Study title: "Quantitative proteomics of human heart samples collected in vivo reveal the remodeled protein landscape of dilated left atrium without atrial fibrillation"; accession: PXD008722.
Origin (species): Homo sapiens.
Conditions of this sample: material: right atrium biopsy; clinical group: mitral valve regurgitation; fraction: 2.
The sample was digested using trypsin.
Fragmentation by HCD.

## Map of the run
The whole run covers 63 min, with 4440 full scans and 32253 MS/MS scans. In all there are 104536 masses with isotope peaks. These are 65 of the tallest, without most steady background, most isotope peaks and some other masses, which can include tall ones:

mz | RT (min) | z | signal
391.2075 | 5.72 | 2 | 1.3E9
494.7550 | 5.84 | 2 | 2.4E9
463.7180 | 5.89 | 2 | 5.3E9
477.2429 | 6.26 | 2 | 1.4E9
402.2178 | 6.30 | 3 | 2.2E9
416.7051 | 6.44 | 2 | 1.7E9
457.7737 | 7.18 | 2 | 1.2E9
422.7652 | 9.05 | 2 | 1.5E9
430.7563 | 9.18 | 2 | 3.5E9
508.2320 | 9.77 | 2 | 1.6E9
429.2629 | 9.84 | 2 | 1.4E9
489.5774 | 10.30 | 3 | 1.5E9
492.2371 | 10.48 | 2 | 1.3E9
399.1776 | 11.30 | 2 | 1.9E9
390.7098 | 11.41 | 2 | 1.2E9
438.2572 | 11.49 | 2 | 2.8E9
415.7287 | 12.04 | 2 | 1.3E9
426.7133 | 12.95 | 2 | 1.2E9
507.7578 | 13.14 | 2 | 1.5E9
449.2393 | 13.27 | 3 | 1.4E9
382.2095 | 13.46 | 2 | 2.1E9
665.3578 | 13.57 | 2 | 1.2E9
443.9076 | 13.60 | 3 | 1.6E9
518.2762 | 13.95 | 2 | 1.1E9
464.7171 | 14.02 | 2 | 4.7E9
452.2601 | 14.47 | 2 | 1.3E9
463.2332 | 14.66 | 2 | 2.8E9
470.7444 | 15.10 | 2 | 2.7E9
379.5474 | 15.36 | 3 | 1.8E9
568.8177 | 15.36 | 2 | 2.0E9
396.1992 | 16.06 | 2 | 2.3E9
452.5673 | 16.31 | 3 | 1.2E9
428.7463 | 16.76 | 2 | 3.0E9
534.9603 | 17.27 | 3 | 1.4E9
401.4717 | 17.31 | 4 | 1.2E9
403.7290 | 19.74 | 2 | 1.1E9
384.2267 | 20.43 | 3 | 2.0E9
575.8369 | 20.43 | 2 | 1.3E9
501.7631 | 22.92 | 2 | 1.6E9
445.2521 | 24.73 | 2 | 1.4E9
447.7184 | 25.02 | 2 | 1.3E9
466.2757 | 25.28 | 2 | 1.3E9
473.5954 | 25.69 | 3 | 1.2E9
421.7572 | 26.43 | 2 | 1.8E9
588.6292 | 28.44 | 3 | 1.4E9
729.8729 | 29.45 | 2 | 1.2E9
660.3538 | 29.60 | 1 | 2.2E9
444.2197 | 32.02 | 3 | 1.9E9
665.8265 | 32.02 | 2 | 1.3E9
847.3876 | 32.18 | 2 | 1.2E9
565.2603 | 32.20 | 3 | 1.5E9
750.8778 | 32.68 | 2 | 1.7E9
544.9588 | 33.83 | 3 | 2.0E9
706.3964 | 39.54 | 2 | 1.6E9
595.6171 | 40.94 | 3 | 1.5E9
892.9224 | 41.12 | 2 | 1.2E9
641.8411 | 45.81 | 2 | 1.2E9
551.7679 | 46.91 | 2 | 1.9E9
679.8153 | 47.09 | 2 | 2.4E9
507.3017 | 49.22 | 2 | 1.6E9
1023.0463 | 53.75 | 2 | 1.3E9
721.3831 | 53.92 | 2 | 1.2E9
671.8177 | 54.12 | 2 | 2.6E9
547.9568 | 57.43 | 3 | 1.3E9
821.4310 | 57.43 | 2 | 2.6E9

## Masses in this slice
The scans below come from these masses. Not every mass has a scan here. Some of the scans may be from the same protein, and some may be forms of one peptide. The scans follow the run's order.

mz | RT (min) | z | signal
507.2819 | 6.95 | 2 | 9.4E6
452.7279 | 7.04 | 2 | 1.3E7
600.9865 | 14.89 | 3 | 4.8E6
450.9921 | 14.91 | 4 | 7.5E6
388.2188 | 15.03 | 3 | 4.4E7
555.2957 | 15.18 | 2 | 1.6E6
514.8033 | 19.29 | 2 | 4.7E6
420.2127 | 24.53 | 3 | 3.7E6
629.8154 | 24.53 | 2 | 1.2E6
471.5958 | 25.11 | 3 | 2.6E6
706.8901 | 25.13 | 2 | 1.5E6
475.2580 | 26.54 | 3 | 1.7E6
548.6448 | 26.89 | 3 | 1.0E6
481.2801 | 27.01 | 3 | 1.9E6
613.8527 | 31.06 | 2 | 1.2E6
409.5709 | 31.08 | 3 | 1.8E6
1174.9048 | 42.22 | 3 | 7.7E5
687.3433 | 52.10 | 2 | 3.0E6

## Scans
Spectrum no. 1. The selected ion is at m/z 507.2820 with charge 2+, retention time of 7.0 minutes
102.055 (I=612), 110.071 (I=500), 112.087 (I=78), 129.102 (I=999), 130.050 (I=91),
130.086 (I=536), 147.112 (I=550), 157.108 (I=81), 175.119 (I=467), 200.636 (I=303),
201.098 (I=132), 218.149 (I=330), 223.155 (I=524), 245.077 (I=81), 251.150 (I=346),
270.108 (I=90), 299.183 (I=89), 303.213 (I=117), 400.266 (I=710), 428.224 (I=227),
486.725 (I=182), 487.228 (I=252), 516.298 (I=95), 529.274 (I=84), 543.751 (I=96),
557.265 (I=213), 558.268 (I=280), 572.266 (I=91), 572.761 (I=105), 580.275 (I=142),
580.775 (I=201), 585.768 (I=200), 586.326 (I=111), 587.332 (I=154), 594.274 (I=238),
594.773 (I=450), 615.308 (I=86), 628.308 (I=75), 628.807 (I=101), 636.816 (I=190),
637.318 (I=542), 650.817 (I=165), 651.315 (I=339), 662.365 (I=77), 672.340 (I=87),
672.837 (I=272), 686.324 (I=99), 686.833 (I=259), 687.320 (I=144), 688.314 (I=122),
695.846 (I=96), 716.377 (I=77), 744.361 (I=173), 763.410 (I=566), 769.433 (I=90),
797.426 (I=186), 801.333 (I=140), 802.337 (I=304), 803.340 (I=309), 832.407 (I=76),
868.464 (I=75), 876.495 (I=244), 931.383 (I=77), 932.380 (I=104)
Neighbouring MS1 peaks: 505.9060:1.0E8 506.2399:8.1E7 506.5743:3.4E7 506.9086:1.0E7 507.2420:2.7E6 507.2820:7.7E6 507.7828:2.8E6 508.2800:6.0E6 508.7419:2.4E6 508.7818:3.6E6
Peak assignments: 147.112 -> y1 +K; 662.365 -> y6; 763.410 -> y7 +T; 876.495 -> y8 +I; 251.150 -> b2 +HI; 129.102 -> y1-H2O; 130.086 -> y1-NH3; 223.155 -> a2; 110.071 -> H immonium
Interpretation: HITGLC(+57.02)GKK [99%]
From: Small ribosomal subunit protein bS18m (MRPS18C, Q9Y3D5)

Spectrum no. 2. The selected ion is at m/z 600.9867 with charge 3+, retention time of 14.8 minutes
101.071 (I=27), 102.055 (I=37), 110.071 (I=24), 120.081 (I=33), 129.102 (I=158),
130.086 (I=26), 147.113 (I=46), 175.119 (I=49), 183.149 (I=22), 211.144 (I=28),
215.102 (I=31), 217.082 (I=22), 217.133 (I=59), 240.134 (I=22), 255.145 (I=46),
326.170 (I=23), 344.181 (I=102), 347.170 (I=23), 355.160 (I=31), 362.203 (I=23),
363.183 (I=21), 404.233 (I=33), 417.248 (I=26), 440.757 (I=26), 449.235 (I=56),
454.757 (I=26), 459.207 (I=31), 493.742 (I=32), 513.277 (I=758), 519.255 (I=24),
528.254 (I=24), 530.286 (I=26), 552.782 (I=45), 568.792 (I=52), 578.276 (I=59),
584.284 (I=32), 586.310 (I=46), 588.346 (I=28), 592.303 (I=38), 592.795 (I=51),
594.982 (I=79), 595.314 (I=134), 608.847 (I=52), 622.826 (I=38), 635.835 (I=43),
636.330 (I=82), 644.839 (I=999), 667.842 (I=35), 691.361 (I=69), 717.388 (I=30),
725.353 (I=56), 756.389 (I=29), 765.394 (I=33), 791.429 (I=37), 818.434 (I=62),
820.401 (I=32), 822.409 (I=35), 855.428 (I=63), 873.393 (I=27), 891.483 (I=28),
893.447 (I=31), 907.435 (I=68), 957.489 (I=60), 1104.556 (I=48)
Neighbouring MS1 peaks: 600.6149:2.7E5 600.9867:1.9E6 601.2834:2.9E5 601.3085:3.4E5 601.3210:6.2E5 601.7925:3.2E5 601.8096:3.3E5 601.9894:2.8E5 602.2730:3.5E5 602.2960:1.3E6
Peak assignments: 175.119 -> y1 +R; 513.277 -> y5; 725.353 -> y7 +PD; 363.183 -> y7++; 893.447 -> y9 +PA; 667.842 -> y13++; 404.233 -> b8++; 454.757 -> b9++ +T; 644.839 -> b13++; 765.394 -> b16++ +PGS; 255.145 -> y2-NH3; 891.483 -> b9-NH3; 530.286 -> b11-NH3++; 635.835 -> b13-H2O++; 636.330 -> b13-NH3++; 756.389 -> b16-H2O++; 594.982 -> prec-H2O+++; 595.314 -> prec-NH3+++
Interpretation: GPGVRPSRTPAPDPGSPR [90%]
From: DnaJ homolog subfamily C member 30, mitochondrial (DNAJC30, Q96LL9)

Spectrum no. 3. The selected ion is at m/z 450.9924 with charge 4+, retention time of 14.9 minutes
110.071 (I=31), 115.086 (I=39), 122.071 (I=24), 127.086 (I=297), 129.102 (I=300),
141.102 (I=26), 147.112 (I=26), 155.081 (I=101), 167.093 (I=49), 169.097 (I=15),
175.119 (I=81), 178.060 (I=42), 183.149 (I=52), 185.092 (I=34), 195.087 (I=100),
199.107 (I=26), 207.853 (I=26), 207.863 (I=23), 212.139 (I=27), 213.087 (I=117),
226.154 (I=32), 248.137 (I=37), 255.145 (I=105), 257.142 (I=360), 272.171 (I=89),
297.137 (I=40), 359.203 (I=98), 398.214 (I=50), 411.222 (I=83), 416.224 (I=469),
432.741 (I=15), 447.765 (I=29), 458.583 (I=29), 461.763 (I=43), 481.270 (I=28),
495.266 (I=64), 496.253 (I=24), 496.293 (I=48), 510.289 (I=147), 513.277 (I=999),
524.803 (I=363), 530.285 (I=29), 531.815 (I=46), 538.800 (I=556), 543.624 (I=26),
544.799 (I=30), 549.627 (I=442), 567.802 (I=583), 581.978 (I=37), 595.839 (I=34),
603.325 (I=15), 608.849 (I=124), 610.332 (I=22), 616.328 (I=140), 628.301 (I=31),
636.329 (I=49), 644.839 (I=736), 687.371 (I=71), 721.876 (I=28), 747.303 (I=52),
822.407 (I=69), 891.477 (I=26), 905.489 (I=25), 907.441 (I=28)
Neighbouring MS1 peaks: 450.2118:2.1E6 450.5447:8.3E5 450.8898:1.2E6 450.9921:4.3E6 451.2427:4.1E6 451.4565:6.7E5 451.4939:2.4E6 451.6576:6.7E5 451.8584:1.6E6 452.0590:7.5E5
Same neutral mass as scan 2, at another charge and at about the same time. The peaks in common include that scan's b13++, y1 and y5.
Peak assignments: 175.119 -> y1 +R; 272.171 -> y2 +P; 359.203 -> y3 +S; 416.224 -> y4 +G; 513.277 -> y5 +P; 257.142 -> y5++; 628.301 -> y6 +D; 549.627 -> y16+++; 581.978 -> y17+++ +P; 155.081 -> b2 +GP; 538.800 -> b11++; 644.839 -> b13++ +PD; 721.876 -> b15++ +PG; 255.145 -> y2-NH3; 398.214 -> y4-H2O; 495.266 -> y5-H2O; 496.253 -> y5-NH3; 248.137 -> y5-H2O++; 891.477 -> b9-NH3; 530.285 -> b11-NH3++; 636.329 -> b13-NH3++; 127.086 -> a2; 141.102 -> int(PA-CO); 169.097 -> int(PA); 185.092 -> int(PS); 199.107 -> int(TP); 213.087 -> int(PD); 610.332 -> int(PSRTPA)
Interpretation: GPGVRPSRTPAPDPGSPR [99%]
From: DnaJ homolog subfamily C member 30, mitochondrial (DNAJC30, Q96LL9)

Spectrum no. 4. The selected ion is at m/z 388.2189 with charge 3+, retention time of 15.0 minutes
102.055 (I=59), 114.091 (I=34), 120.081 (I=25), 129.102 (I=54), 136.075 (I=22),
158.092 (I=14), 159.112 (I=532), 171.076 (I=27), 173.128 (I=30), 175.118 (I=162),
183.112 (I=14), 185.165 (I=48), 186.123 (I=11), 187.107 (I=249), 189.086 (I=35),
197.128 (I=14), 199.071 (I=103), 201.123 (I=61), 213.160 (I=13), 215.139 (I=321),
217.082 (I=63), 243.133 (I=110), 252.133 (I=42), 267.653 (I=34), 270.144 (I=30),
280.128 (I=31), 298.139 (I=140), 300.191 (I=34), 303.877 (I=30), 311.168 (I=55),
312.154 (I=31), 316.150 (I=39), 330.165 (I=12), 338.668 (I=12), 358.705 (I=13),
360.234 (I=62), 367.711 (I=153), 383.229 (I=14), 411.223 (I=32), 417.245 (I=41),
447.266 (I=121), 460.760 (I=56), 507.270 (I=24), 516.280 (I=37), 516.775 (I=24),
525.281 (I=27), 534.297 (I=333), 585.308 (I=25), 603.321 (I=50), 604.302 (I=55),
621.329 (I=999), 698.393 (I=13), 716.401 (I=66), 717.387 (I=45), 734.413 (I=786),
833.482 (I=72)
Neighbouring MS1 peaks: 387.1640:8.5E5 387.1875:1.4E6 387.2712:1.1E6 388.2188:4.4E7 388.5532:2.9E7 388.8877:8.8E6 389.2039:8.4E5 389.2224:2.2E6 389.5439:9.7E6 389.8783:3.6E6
Peak assignments: 175.118 -> y1 +R; 360.234 -> y3 +GK; 447.266 -> y4 +S; 534.297 -> y5 +S; 267.653 -> y5++; 621.329 -> y6 +S; 311.168 -> y6++; 734.413 -> y7 +L; 367.711 -> y7++; 833.482 -> y8 +V; 417.245 -> y8++; 460.760 -> y9++ +S; 525.281 -> y10++ +E; 243.133 -> b2 +IE; 330.165 -> b3 +S; 158.092 -> y1-NH3; 603.321 -> y6-H2O; 604.302 -> y6-NH3; 716.401 -> y7-H2O; 717.387 -> y7-NH3; 358.705 -> y7-H2O++; 312.154 -> b3-H2O; 411.223 -> b4-H2O; 215.139 -> a2; 159.112 -> int(SV-CO); 173.128 -> int(LS-CO); 183.112 -> int(LS-H2O); 185.165 -> int(VL-CO); 186.123 -> int(GK); 187.107 -> int(SV); 189.086 -> int(ES-CO); 199.071 -> int(ES-H2O); 201.123 -> int(LS); 213.160 -> int(VL); 217.082 -> int(ES); 298.139 -> int(ESV-H2O); 300.191 -> int(SVL); 316.150 -> int(ESV); 102.055 -> E immonium
Interpretation: IESVLSSSGKR [99%]
From: Ganglioside GM2 activator (GM2A, P17900)

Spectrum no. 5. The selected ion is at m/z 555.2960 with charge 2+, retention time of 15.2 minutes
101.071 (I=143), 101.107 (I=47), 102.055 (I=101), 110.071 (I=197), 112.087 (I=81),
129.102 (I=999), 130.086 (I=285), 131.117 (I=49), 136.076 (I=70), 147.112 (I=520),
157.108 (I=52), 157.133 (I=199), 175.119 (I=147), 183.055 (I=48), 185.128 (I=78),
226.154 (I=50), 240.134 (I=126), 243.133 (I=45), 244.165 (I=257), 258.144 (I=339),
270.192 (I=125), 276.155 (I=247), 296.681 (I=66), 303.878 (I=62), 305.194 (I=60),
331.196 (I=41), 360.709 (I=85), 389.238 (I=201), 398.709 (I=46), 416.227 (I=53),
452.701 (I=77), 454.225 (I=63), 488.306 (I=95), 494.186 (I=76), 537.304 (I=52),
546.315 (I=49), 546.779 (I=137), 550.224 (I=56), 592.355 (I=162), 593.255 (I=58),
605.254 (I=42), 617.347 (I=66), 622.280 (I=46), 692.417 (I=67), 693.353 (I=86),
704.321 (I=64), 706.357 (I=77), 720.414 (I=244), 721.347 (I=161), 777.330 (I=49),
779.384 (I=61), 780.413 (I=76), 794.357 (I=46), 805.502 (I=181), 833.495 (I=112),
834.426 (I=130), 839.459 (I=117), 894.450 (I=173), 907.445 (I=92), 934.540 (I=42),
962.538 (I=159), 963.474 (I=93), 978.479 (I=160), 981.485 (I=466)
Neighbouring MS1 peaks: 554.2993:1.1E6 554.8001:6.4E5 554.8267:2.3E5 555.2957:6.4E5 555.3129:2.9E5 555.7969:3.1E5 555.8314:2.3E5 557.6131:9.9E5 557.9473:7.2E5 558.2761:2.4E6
Peak assignments: 147.112 -> y1 +K; 276.155 -> y2 +E; 389.238 -> y3 +L; 488.306 -> y4 +V; 617.347 -> y5 +E; 780.413 -> y6 +Y; 894.450 -> y7 +N; 981.485 -> y8 +S; 622.280 -> b5; 721.347 -> b6 +V; 834.426 -> b7 +L; 963.474 -> b8 +E; 129.102 -> y1-H2O; 130.086 -> y1-NH3; 258.144 -> y2-H2O; 605.254 -> b5-NH3; 704.321 -> b6-NH3; 101.107 -> a1; 693.353 -> a6; 546.779 -> prec-NH3++; 494.186 -> int(SNYE); 102.055 -> E immonium; 136.076 -> Y immonium
Interpretation: KSNYEVLEK [99%]
From: Focal adhesion kinase 1 (PTK2, Q05397)
Apparently also in the isolation window: RLPPQQIEK, 2+, precursor 554.83. Ions: 270.192 -> b2; 592.355 -> b5; 720.414 -> b6; 833.495 -> b7; 839.459 -> y7; 962.538 -> b8

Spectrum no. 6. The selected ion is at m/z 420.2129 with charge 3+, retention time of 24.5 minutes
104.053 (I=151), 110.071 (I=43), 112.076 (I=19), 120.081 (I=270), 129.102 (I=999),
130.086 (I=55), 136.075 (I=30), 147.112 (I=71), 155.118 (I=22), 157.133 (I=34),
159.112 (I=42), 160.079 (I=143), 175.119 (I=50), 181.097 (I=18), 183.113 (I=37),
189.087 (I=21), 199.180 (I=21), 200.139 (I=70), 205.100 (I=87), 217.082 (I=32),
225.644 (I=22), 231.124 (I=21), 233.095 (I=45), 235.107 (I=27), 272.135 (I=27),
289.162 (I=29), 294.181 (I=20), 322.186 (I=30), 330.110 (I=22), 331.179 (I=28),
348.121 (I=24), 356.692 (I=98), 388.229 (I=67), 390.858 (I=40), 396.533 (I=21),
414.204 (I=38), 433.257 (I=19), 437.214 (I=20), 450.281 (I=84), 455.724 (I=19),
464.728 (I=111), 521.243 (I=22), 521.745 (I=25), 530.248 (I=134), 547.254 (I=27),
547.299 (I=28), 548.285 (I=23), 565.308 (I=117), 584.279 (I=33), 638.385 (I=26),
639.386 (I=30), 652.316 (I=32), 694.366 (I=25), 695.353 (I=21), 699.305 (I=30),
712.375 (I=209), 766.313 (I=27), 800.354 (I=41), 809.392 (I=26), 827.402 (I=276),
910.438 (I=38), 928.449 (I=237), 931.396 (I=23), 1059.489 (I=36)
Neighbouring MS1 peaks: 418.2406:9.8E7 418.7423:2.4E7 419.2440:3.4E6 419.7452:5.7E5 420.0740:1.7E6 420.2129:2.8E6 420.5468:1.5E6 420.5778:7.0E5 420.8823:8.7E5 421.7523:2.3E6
Peak assignments: 147.112 -> y1 +K; 294.181 -> y2 +F; 450.281 -> y3 +R; 225.644 -> y3++; 565.308 -> y4 +D; 712.375 -> y5 +F; 356.692 -> y5++; 827.402 -> y6 +D; 414.204 -> y6++; 928.449 -> y7 +T; 464.728 -> y7++; 1059.489 -> y8 +M; 530.248 -> y8++; 396.533 -> y9+++ +K; 200.139 -> b2 +AK; 331.179 -> b3 +M; 547.254 -> b5 +TD; 129.102 -> y1-H2O; 130.086 -> y1-NH3; 433.257 -> y3-NH3; 547.299 -> y4-H2O; 548.285 -> y4-NH3; 694.366 -> y5-H2O; 695.353 -> y5-NH3; 809.392 -> y6-H2O; 910.438 -> y7-H2O; 455.724 -> y7-H2O++; 521.243 -> y8-H2O++; 183.113 -> b2-NH3; 189.087 -> int(TD-CO); 205.100 -> int(MT-CO); 217.082 -> int(TD); 233.095 -> int(MT); 272.135 -> int(DR); 330.110 -> int(MTD-H2O); 348.121 -> int(MTD); 104.053 -> M immonium; 120.081 -> F immonium; 521.745 -> y8-H2O++ isotope
Interpretation: AKMTDFDRFK [99%]
From: Large ribosomal subunit protein eL14 (RPL14, P50914)

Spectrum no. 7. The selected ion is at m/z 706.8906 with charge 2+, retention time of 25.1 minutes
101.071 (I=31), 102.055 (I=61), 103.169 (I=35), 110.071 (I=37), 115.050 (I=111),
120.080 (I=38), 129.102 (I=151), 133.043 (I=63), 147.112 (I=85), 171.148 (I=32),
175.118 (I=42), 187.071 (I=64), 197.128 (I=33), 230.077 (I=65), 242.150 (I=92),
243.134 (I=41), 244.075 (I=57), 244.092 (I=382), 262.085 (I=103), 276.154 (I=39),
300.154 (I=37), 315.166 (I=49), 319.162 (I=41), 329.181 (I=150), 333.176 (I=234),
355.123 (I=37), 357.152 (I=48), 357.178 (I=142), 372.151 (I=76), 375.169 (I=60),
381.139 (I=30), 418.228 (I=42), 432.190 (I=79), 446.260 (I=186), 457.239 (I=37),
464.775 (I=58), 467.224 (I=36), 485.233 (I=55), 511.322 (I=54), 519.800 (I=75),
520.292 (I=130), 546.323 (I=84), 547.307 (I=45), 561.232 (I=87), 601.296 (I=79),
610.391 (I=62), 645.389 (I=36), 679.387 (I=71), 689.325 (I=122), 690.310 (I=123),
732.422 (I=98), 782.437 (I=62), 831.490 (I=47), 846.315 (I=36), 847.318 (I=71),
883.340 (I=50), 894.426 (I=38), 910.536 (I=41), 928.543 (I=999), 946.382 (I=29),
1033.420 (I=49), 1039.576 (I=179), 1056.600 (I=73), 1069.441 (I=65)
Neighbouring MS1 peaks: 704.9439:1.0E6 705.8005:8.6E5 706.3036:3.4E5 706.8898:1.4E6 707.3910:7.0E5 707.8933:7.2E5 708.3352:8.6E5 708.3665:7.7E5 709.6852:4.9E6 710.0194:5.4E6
Peak assignments: 147.112 -> y1 +K; 319.162 -> y3 +GD; 418.228 -> y4 +V; 546.323 -> y5 +K; 645.389 -> y6 +V; 732.422 -> y7 +S; 831.490 -> y8 +V; 928.543 -> y9 +P; 464.775 -> y9++; 1056.600 -> y10 +Q; 115.050 -> b2 +GG; 244.092 -> b3 +E; 357.178 -> b4 +I; 485.233 -> b5 +Q; 129.102 -> y1-H2O; 910.536 -> y9-H2O; 1039.576 -> y10-NH3; 519.800 -> y10-H2O++; 520.292 -> y10-NH3++; 467.224 -> b5-H2O; 329.181 -> a4; 457.239 -> a5; 187.071 -> int(GE); 197.128 -> int(PV); 242.150 -> int(IQ); 243.134 -> int(EI); 300.154 -> int(GEI); 511.322 -> int(PVSVK); 610.391 -> int(PVSVKV); 101.071 -> Q immonium; 102.055 -> E immonium
Interpretation: GGEIQPVSVKVGDK [99%]
From: 10 kDa heat shock protein, mitochondrial (HSPE1, P61604)

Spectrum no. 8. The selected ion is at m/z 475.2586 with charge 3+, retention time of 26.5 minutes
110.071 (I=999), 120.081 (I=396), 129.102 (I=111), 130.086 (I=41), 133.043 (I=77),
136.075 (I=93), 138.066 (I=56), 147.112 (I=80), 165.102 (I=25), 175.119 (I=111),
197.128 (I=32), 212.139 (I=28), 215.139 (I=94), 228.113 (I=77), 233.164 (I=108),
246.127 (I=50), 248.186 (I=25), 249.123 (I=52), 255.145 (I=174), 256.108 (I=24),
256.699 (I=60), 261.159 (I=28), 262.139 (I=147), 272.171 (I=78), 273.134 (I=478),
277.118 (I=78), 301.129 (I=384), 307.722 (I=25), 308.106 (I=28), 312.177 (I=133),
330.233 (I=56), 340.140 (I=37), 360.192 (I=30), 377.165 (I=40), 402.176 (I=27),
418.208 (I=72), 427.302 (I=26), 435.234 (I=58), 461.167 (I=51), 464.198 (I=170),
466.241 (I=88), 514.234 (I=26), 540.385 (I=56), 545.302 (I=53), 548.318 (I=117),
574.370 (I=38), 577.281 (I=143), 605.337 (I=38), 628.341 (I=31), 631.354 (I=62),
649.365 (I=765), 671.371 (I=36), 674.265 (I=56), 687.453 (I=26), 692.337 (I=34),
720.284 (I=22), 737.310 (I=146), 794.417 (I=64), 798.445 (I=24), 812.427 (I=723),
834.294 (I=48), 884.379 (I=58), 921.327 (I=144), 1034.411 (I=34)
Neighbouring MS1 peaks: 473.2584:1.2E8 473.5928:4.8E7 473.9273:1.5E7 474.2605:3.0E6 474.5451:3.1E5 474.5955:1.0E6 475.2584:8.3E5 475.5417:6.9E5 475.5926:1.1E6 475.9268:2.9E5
Peak assignments: 147.112 -> y1 +K; 262.139 -> y2 +D; 377.165 -> y3 +D; 464.198 -> y4 +S; 577.281 -> y5 +L; 737.310 -> y6 +C(+57.02); 884.379 -> y7 +F; 129.102 -> b2++ +KK; 427.302 -> b4 +AV; 540.385 -> b5 +L; 687.453 -> b6 +F; 130.086 -> y1-NH3; 720.284 -> y6-NH3; 120.081 -> F immonium; 133.043 -> C(cam) immonium
Interpretation: KKAVLFC(+57.02)LSDDK [99%]
From: Cofilin-2 (CFL2, Q9Y281)

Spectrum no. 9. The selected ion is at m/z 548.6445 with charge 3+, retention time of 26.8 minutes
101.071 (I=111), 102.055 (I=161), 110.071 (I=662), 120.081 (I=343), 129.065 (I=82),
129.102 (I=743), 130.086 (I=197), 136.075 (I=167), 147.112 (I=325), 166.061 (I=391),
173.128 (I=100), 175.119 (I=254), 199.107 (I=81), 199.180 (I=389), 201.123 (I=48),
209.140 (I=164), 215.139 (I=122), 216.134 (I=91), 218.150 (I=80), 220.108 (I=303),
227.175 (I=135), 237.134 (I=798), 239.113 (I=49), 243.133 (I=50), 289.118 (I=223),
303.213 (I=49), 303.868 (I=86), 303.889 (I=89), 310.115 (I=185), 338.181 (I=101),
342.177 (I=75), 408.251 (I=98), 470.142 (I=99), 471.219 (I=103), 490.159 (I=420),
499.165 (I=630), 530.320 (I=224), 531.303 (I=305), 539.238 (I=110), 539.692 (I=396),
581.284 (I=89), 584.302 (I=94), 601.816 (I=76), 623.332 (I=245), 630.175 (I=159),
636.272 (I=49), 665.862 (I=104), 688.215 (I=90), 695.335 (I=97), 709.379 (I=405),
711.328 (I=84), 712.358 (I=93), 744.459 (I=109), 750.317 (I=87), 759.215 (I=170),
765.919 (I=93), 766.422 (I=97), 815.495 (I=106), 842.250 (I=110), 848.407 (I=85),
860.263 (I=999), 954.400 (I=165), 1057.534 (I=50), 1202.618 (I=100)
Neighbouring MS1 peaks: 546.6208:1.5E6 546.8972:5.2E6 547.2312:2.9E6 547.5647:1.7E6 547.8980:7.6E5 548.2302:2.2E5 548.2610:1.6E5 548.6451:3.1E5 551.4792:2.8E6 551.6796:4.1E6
Peak assignments: 147.112 -> y1 +K; 218.150 -> y2 +A; 744.459 -> y7; 815.495 -> y8 +A; 408.251 -> y8++; 1202.618 -> y11 +EEE; 601.816 -> y11++; 665.862 -> y12++ +K; 709.379 -> y13++ +S; 765.919 -> y14++ +L; 227.175 -> b2 +LL; 129.102 -> y1-H2O; 130.086 -> y1-NH3; 201.123 -> y2-NH3; 199.180 -> a2; 102.055 -> E immonium; 766.422 -> y14++ isotope
Interpretation: LLSKEEEAGVKELAK [99%]
From: Rho GTPase-activating protein 24 (ARHGAP24, Q8N264)

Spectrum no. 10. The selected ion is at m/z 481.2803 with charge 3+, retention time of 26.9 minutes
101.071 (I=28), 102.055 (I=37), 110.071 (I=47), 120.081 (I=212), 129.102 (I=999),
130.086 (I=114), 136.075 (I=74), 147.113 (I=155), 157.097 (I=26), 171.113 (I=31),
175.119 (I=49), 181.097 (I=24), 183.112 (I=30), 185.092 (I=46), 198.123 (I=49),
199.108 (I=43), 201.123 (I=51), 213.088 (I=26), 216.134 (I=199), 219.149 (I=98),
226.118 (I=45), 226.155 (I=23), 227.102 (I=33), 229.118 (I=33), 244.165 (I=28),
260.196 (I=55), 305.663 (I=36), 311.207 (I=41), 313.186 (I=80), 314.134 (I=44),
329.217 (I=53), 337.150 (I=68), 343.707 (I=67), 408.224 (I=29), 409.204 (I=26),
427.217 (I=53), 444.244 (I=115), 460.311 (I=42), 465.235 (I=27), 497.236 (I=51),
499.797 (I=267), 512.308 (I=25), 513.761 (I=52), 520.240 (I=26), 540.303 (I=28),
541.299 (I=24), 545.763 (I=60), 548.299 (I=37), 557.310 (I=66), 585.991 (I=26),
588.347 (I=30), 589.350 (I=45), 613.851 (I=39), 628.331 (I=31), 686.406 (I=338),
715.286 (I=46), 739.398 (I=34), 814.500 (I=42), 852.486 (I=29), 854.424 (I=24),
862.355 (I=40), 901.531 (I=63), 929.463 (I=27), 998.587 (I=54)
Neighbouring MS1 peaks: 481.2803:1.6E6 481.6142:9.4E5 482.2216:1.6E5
Peak assignments: 147.113 -> y1 +K; 260.196 -> y2 +L; 460.311 -> y4 +SI; 589.350 -> y5 +E; 686.406 -> y6 +P; 343.707 -> y6++; 814.500 -> y7 +K; 901.531 -> y8 +S; 998.587 -> y9 +P; 499.797 -> y9++; 557.310 -> y10++ +D; 613.851 -> y11++ +I; 216.134 -> b2 +SK; 329.217 -> b3 +I; 444.244 -> b4 +D; 541.299 -> b5 +P; 628.331 -> b6 +S; 129.102 -> y1-H2O; 130.086 -> y1-NH3; 548.299 -> y10-H2O++; 198.123 -> b2-H2O; 199.108 -> b2-NH3; 311.207 -> b3-H2O; 427.217 -> b4-NH3; 305.663 -> b6-H2O++; 739.398 -> b7-NH3; 157.097 -> int(PS-CO); 183.112 -> int(SI-H2O); 185.092 -> int(PS); 201.123 -> int(SI); 213.088 -> int(DP); 226.155 -> int(KP); 227.102 -> int(PE); 229.118 -> int(ID); 313.186 -> int(PSK); 314.134 -> int(PES); 540.303 -> int(PESIL); 102.055 -> E immonium
Interpretation: SKIDPSKPESILK [99%]
From: LRP chaperone MESD (MESD, Q14696)

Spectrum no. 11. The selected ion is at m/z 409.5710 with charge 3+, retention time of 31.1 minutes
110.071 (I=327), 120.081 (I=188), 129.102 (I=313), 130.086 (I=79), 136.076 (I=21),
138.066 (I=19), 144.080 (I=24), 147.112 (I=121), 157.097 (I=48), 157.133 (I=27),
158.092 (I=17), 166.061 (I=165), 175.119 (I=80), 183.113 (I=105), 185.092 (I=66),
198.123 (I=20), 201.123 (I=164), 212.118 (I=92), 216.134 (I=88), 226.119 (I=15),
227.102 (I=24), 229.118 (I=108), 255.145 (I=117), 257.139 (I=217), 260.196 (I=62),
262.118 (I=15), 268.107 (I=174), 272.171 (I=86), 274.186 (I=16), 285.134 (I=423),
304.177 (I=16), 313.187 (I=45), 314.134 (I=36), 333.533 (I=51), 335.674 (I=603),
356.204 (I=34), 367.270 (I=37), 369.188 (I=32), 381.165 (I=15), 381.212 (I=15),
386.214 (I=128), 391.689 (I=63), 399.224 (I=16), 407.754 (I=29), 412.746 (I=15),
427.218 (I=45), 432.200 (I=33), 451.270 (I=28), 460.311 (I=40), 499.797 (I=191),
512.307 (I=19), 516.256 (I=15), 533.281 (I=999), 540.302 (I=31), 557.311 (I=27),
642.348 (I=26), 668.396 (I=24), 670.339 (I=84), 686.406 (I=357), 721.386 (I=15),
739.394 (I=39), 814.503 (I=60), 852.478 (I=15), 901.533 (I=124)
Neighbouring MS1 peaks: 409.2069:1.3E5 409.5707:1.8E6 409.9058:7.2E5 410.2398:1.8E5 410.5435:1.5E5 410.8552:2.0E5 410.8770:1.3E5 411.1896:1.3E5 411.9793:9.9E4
Against scan 10, the neutral mass is about 215.13 Da lighter. The peaks in common include scan 10's y1, y2, y4, y6, y7, y8, y9++ and y10++. Shifted by that mass: that scan's b4 to 229.118 (b2 here).
Peak assignments: 147.112 -> y1 +K; 260.196 -> y2 +L; 460.311 -> y4 +SI; 686.406 -> y6 +PE; 814.503 -> y7 +K; 407.754 -> y7++; 901.533 -> y8 +S; 451.270 -> y8++; 499.797 -> y9++ +P; 333.533 -> y9+++; 557.311 -> y10++ +D; 229.118 -> b2 +ID; 129.102 -> y1-H2O; 130.086 -> y1-NH3; 668.396 -> y6-H2O; 201.123 -> a2; 313.187 -> int(PSK); 314.134 -> int(PES); 427.218 -> int(PESI); 540.302 -> int(PESIL)
Interpretation: IDPSKPESILK [99%]
From: LRP chaperone MESD (MESD, Q14696)

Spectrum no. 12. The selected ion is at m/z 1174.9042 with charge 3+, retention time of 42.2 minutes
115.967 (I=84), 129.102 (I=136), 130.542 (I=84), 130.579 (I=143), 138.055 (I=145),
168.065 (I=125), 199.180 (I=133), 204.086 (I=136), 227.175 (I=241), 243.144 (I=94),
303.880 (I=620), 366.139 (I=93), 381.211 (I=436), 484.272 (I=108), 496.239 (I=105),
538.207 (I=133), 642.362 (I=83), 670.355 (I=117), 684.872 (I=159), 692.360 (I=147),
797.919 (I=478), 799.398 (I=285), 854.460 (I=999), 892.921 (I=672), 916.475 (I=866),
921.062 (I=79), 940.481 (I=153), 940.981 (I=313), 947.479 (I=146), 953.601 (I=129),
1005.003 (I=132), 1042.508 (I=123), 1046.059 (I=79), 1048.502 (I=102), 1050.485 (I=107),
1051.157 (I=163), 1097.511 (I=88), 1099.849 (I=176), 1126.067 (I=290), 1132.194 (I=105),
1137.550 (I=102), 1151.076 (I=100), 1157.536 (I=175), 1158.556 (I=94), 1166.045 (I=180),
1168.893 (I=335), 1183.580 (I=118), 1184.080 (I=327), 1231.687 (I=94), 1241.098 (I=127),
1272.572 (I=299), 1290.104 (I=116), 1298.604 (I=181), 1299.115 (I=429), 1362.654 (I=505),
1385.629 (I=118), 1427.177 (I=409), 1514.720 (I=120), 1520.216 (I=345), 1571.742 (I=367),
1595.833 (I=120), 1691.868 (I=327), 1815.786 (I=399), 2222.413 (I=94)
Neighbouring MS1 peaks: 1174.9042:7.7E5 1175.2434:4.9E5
Peak assignments: 381.211 -> y3 +FSK; 496.239 -> y4 +D; 692.360 -> y6 +PV; 947.479 -> y9 +PSA; 1231.687 -> y11 +KR; 684.872 -> y12++ +H; 797.919 -> y14++ +PE; 854.460 -> y15++ +L; 940.481 -> y17++ +GD; 1005.003 -> y18++ +E; 1126.067 -> y20++ +IE; 1183.580 -> y21++ +D; 1241.098 -> y22++ +D; 1298.604 -> y23++ +D; 1362.654 -> y24++ +K; 1427.177 -> y25++ +E; 1520.216 -> y26++ +W; 227.175 -> b2 +LL; 484.272 -> b4 +EQ; 670.355 -> b5 +W; 799.398 -> b6 +E; 1042.508 -> b8 +KD; 1157.536 -> b9 +D; 1272.572 -> b10 +D; 1815.786 -> b15; 1571.742 -> b27++; 129.102 -> y1-H2O; 1290.104 -> y23-NH3++; 199.180 -> a2; 642.362 -> a5; 1168.893 -> prec-H2O+++; 940.981 -> y17++ isotope; 1184.080 -> y21++ isotope; 1299.115 -> y23++ isotope
Interpretation: LLEQWEKDDDIEEGDLPEHKRPSAPVDFSK [99%]
From: LRP chaperone MESD (MESD, Q14696)

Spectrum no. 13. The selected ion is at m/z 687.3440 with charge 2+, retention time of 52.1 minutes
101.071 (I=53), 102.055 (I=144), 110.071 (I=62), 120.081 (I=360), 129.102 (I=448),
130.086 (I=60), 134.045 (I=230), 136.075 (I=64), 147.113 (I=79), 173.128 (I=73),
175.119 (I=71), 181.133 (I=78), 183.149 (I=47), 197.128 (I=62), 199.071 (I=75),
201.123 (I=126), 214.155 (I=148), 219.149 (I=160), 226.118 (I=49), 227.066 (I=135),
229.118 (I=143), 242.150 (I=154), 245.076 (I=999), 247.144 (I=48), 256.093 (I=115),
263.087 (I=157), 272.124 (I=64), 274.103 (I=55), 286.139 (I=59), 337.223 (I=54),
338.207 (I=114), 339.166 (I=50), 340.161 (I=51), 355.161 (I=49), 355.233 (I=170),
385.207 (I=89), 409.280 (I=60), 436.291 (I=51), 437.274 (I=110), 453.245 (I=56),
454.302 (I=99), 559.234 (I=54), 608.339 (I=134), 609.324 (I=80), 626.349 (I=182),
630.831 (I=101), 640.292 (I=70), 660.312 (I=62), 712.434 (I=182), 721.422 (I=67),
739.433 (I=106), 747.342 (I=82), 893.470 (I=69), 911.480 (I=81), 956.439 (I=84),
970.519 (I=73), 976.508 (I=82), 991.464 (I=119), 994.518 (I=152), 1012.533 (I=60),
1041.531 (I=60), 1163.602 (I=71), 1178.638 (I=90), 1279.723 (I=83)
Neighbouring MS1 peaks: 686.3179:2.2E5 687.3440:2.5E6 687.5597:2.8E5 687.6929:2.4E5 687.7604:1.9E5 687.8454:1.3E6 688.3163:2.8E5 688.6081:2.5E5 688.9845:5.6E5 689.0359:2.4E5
Peak assignments: 134.045 -> y1 +D; 263.087 -> y2 +E; 242.150 -> b2 +QI; 355.233 -> b3 +L; 454.302 -> b4 +V; 626.349 -> b6 +GD; 739.433 -> b7 +I; 911.480 -> b9 +GD; 1012.533 -> b10 +T; 245.076 -> y2-H2O; 337.223 -> b3-H2O; 338.207 -> b3-NH3; 436.291 -> b4-H2O; 437.274 -> b4-NH3; 608.339 -> b6-H2O; 609.324 -> b6-NH3; 721.422 -> b7-H2O; 893.470 -> b9-H2O; 994.518 -> b10-H2O; 101.071 -> a1; 214.155 -> a2; 173.128 -> int(TV-CO); 201.123 -> int(TV); 229.118 -> int(DI); 256.093 -> int(GDT-H2O); 272.124 -> int(VGD); 274.103 -> int(GDT); 286.139 -> int(GDI); 385.207 -> int(LVGD); 102.055 -> E immonium
Interpretation: QILVGDIGDTVED [99%]
From: Cofilin-2 (CFL2, Q9Y281)

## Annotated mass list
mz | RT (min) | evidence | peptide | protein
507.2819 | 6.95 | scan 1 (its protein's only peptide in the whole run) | HITGLC(+57.02)GKK | MRPS18C (rests on one peptide)
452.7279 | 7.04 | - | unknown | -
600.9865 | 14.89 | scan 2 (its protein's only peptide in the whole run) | GPGVRPSRTPAPDPGSPR | DNAJC30 (rests on one peptide)
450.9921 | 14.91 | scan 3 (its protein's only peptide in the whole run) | GPGVRPSRTPAPDPGSPR | DNAJC30 (rests on one peptide)
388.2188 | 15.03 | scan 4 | IESVLSSSGKR | GM2A
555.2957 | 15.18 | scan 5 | KSNYEVLEK | PTK2
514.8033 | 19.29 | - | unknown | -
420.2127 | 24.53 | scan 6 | AKMTDFDRFK | RPL14
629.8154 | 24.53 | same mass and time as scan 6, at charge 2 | AKMTDFDRFK | RPL14
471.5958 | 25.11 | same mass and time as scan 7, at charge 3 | GGEIQPVSVKVGDK | HSPE1
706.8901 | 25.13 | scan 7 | GGEIQPVSVKVGDK | HSPE1
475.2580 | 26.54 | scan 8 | KKAVLFC(+57.02)LSDDK | CFL2
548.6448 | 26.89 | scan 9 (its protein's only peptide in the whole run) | LLSKEEEAGVKELAK | ARHGAP24 (rests on one peptide)
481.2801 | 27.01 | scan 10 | SKIDPSKPESILK | MESD
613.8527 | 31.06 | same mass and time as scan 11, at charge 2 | IDPSKPESILK | MESD
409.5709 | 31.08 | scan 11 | IDPSKPESILK | MESD
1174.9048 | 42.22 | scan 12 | LLEQWEKDDDIEEGDLPEHKRPSAPVDFSK | MESD
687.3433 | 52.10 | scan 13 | QILVGDIGDTVED | CFL2

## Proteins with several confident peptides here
- Scans 8 and 13: 2 peptides of Cofilin-2 (CFL2, Q9Y281). These scans cover residues 33-44 and 54-66 of its 166 residues.
- Scans 10, 11 and 12: 3 peptides of LRP chaperone MESD (MESD, Q14696). These scans cover residues 66-106 of its 234 residues.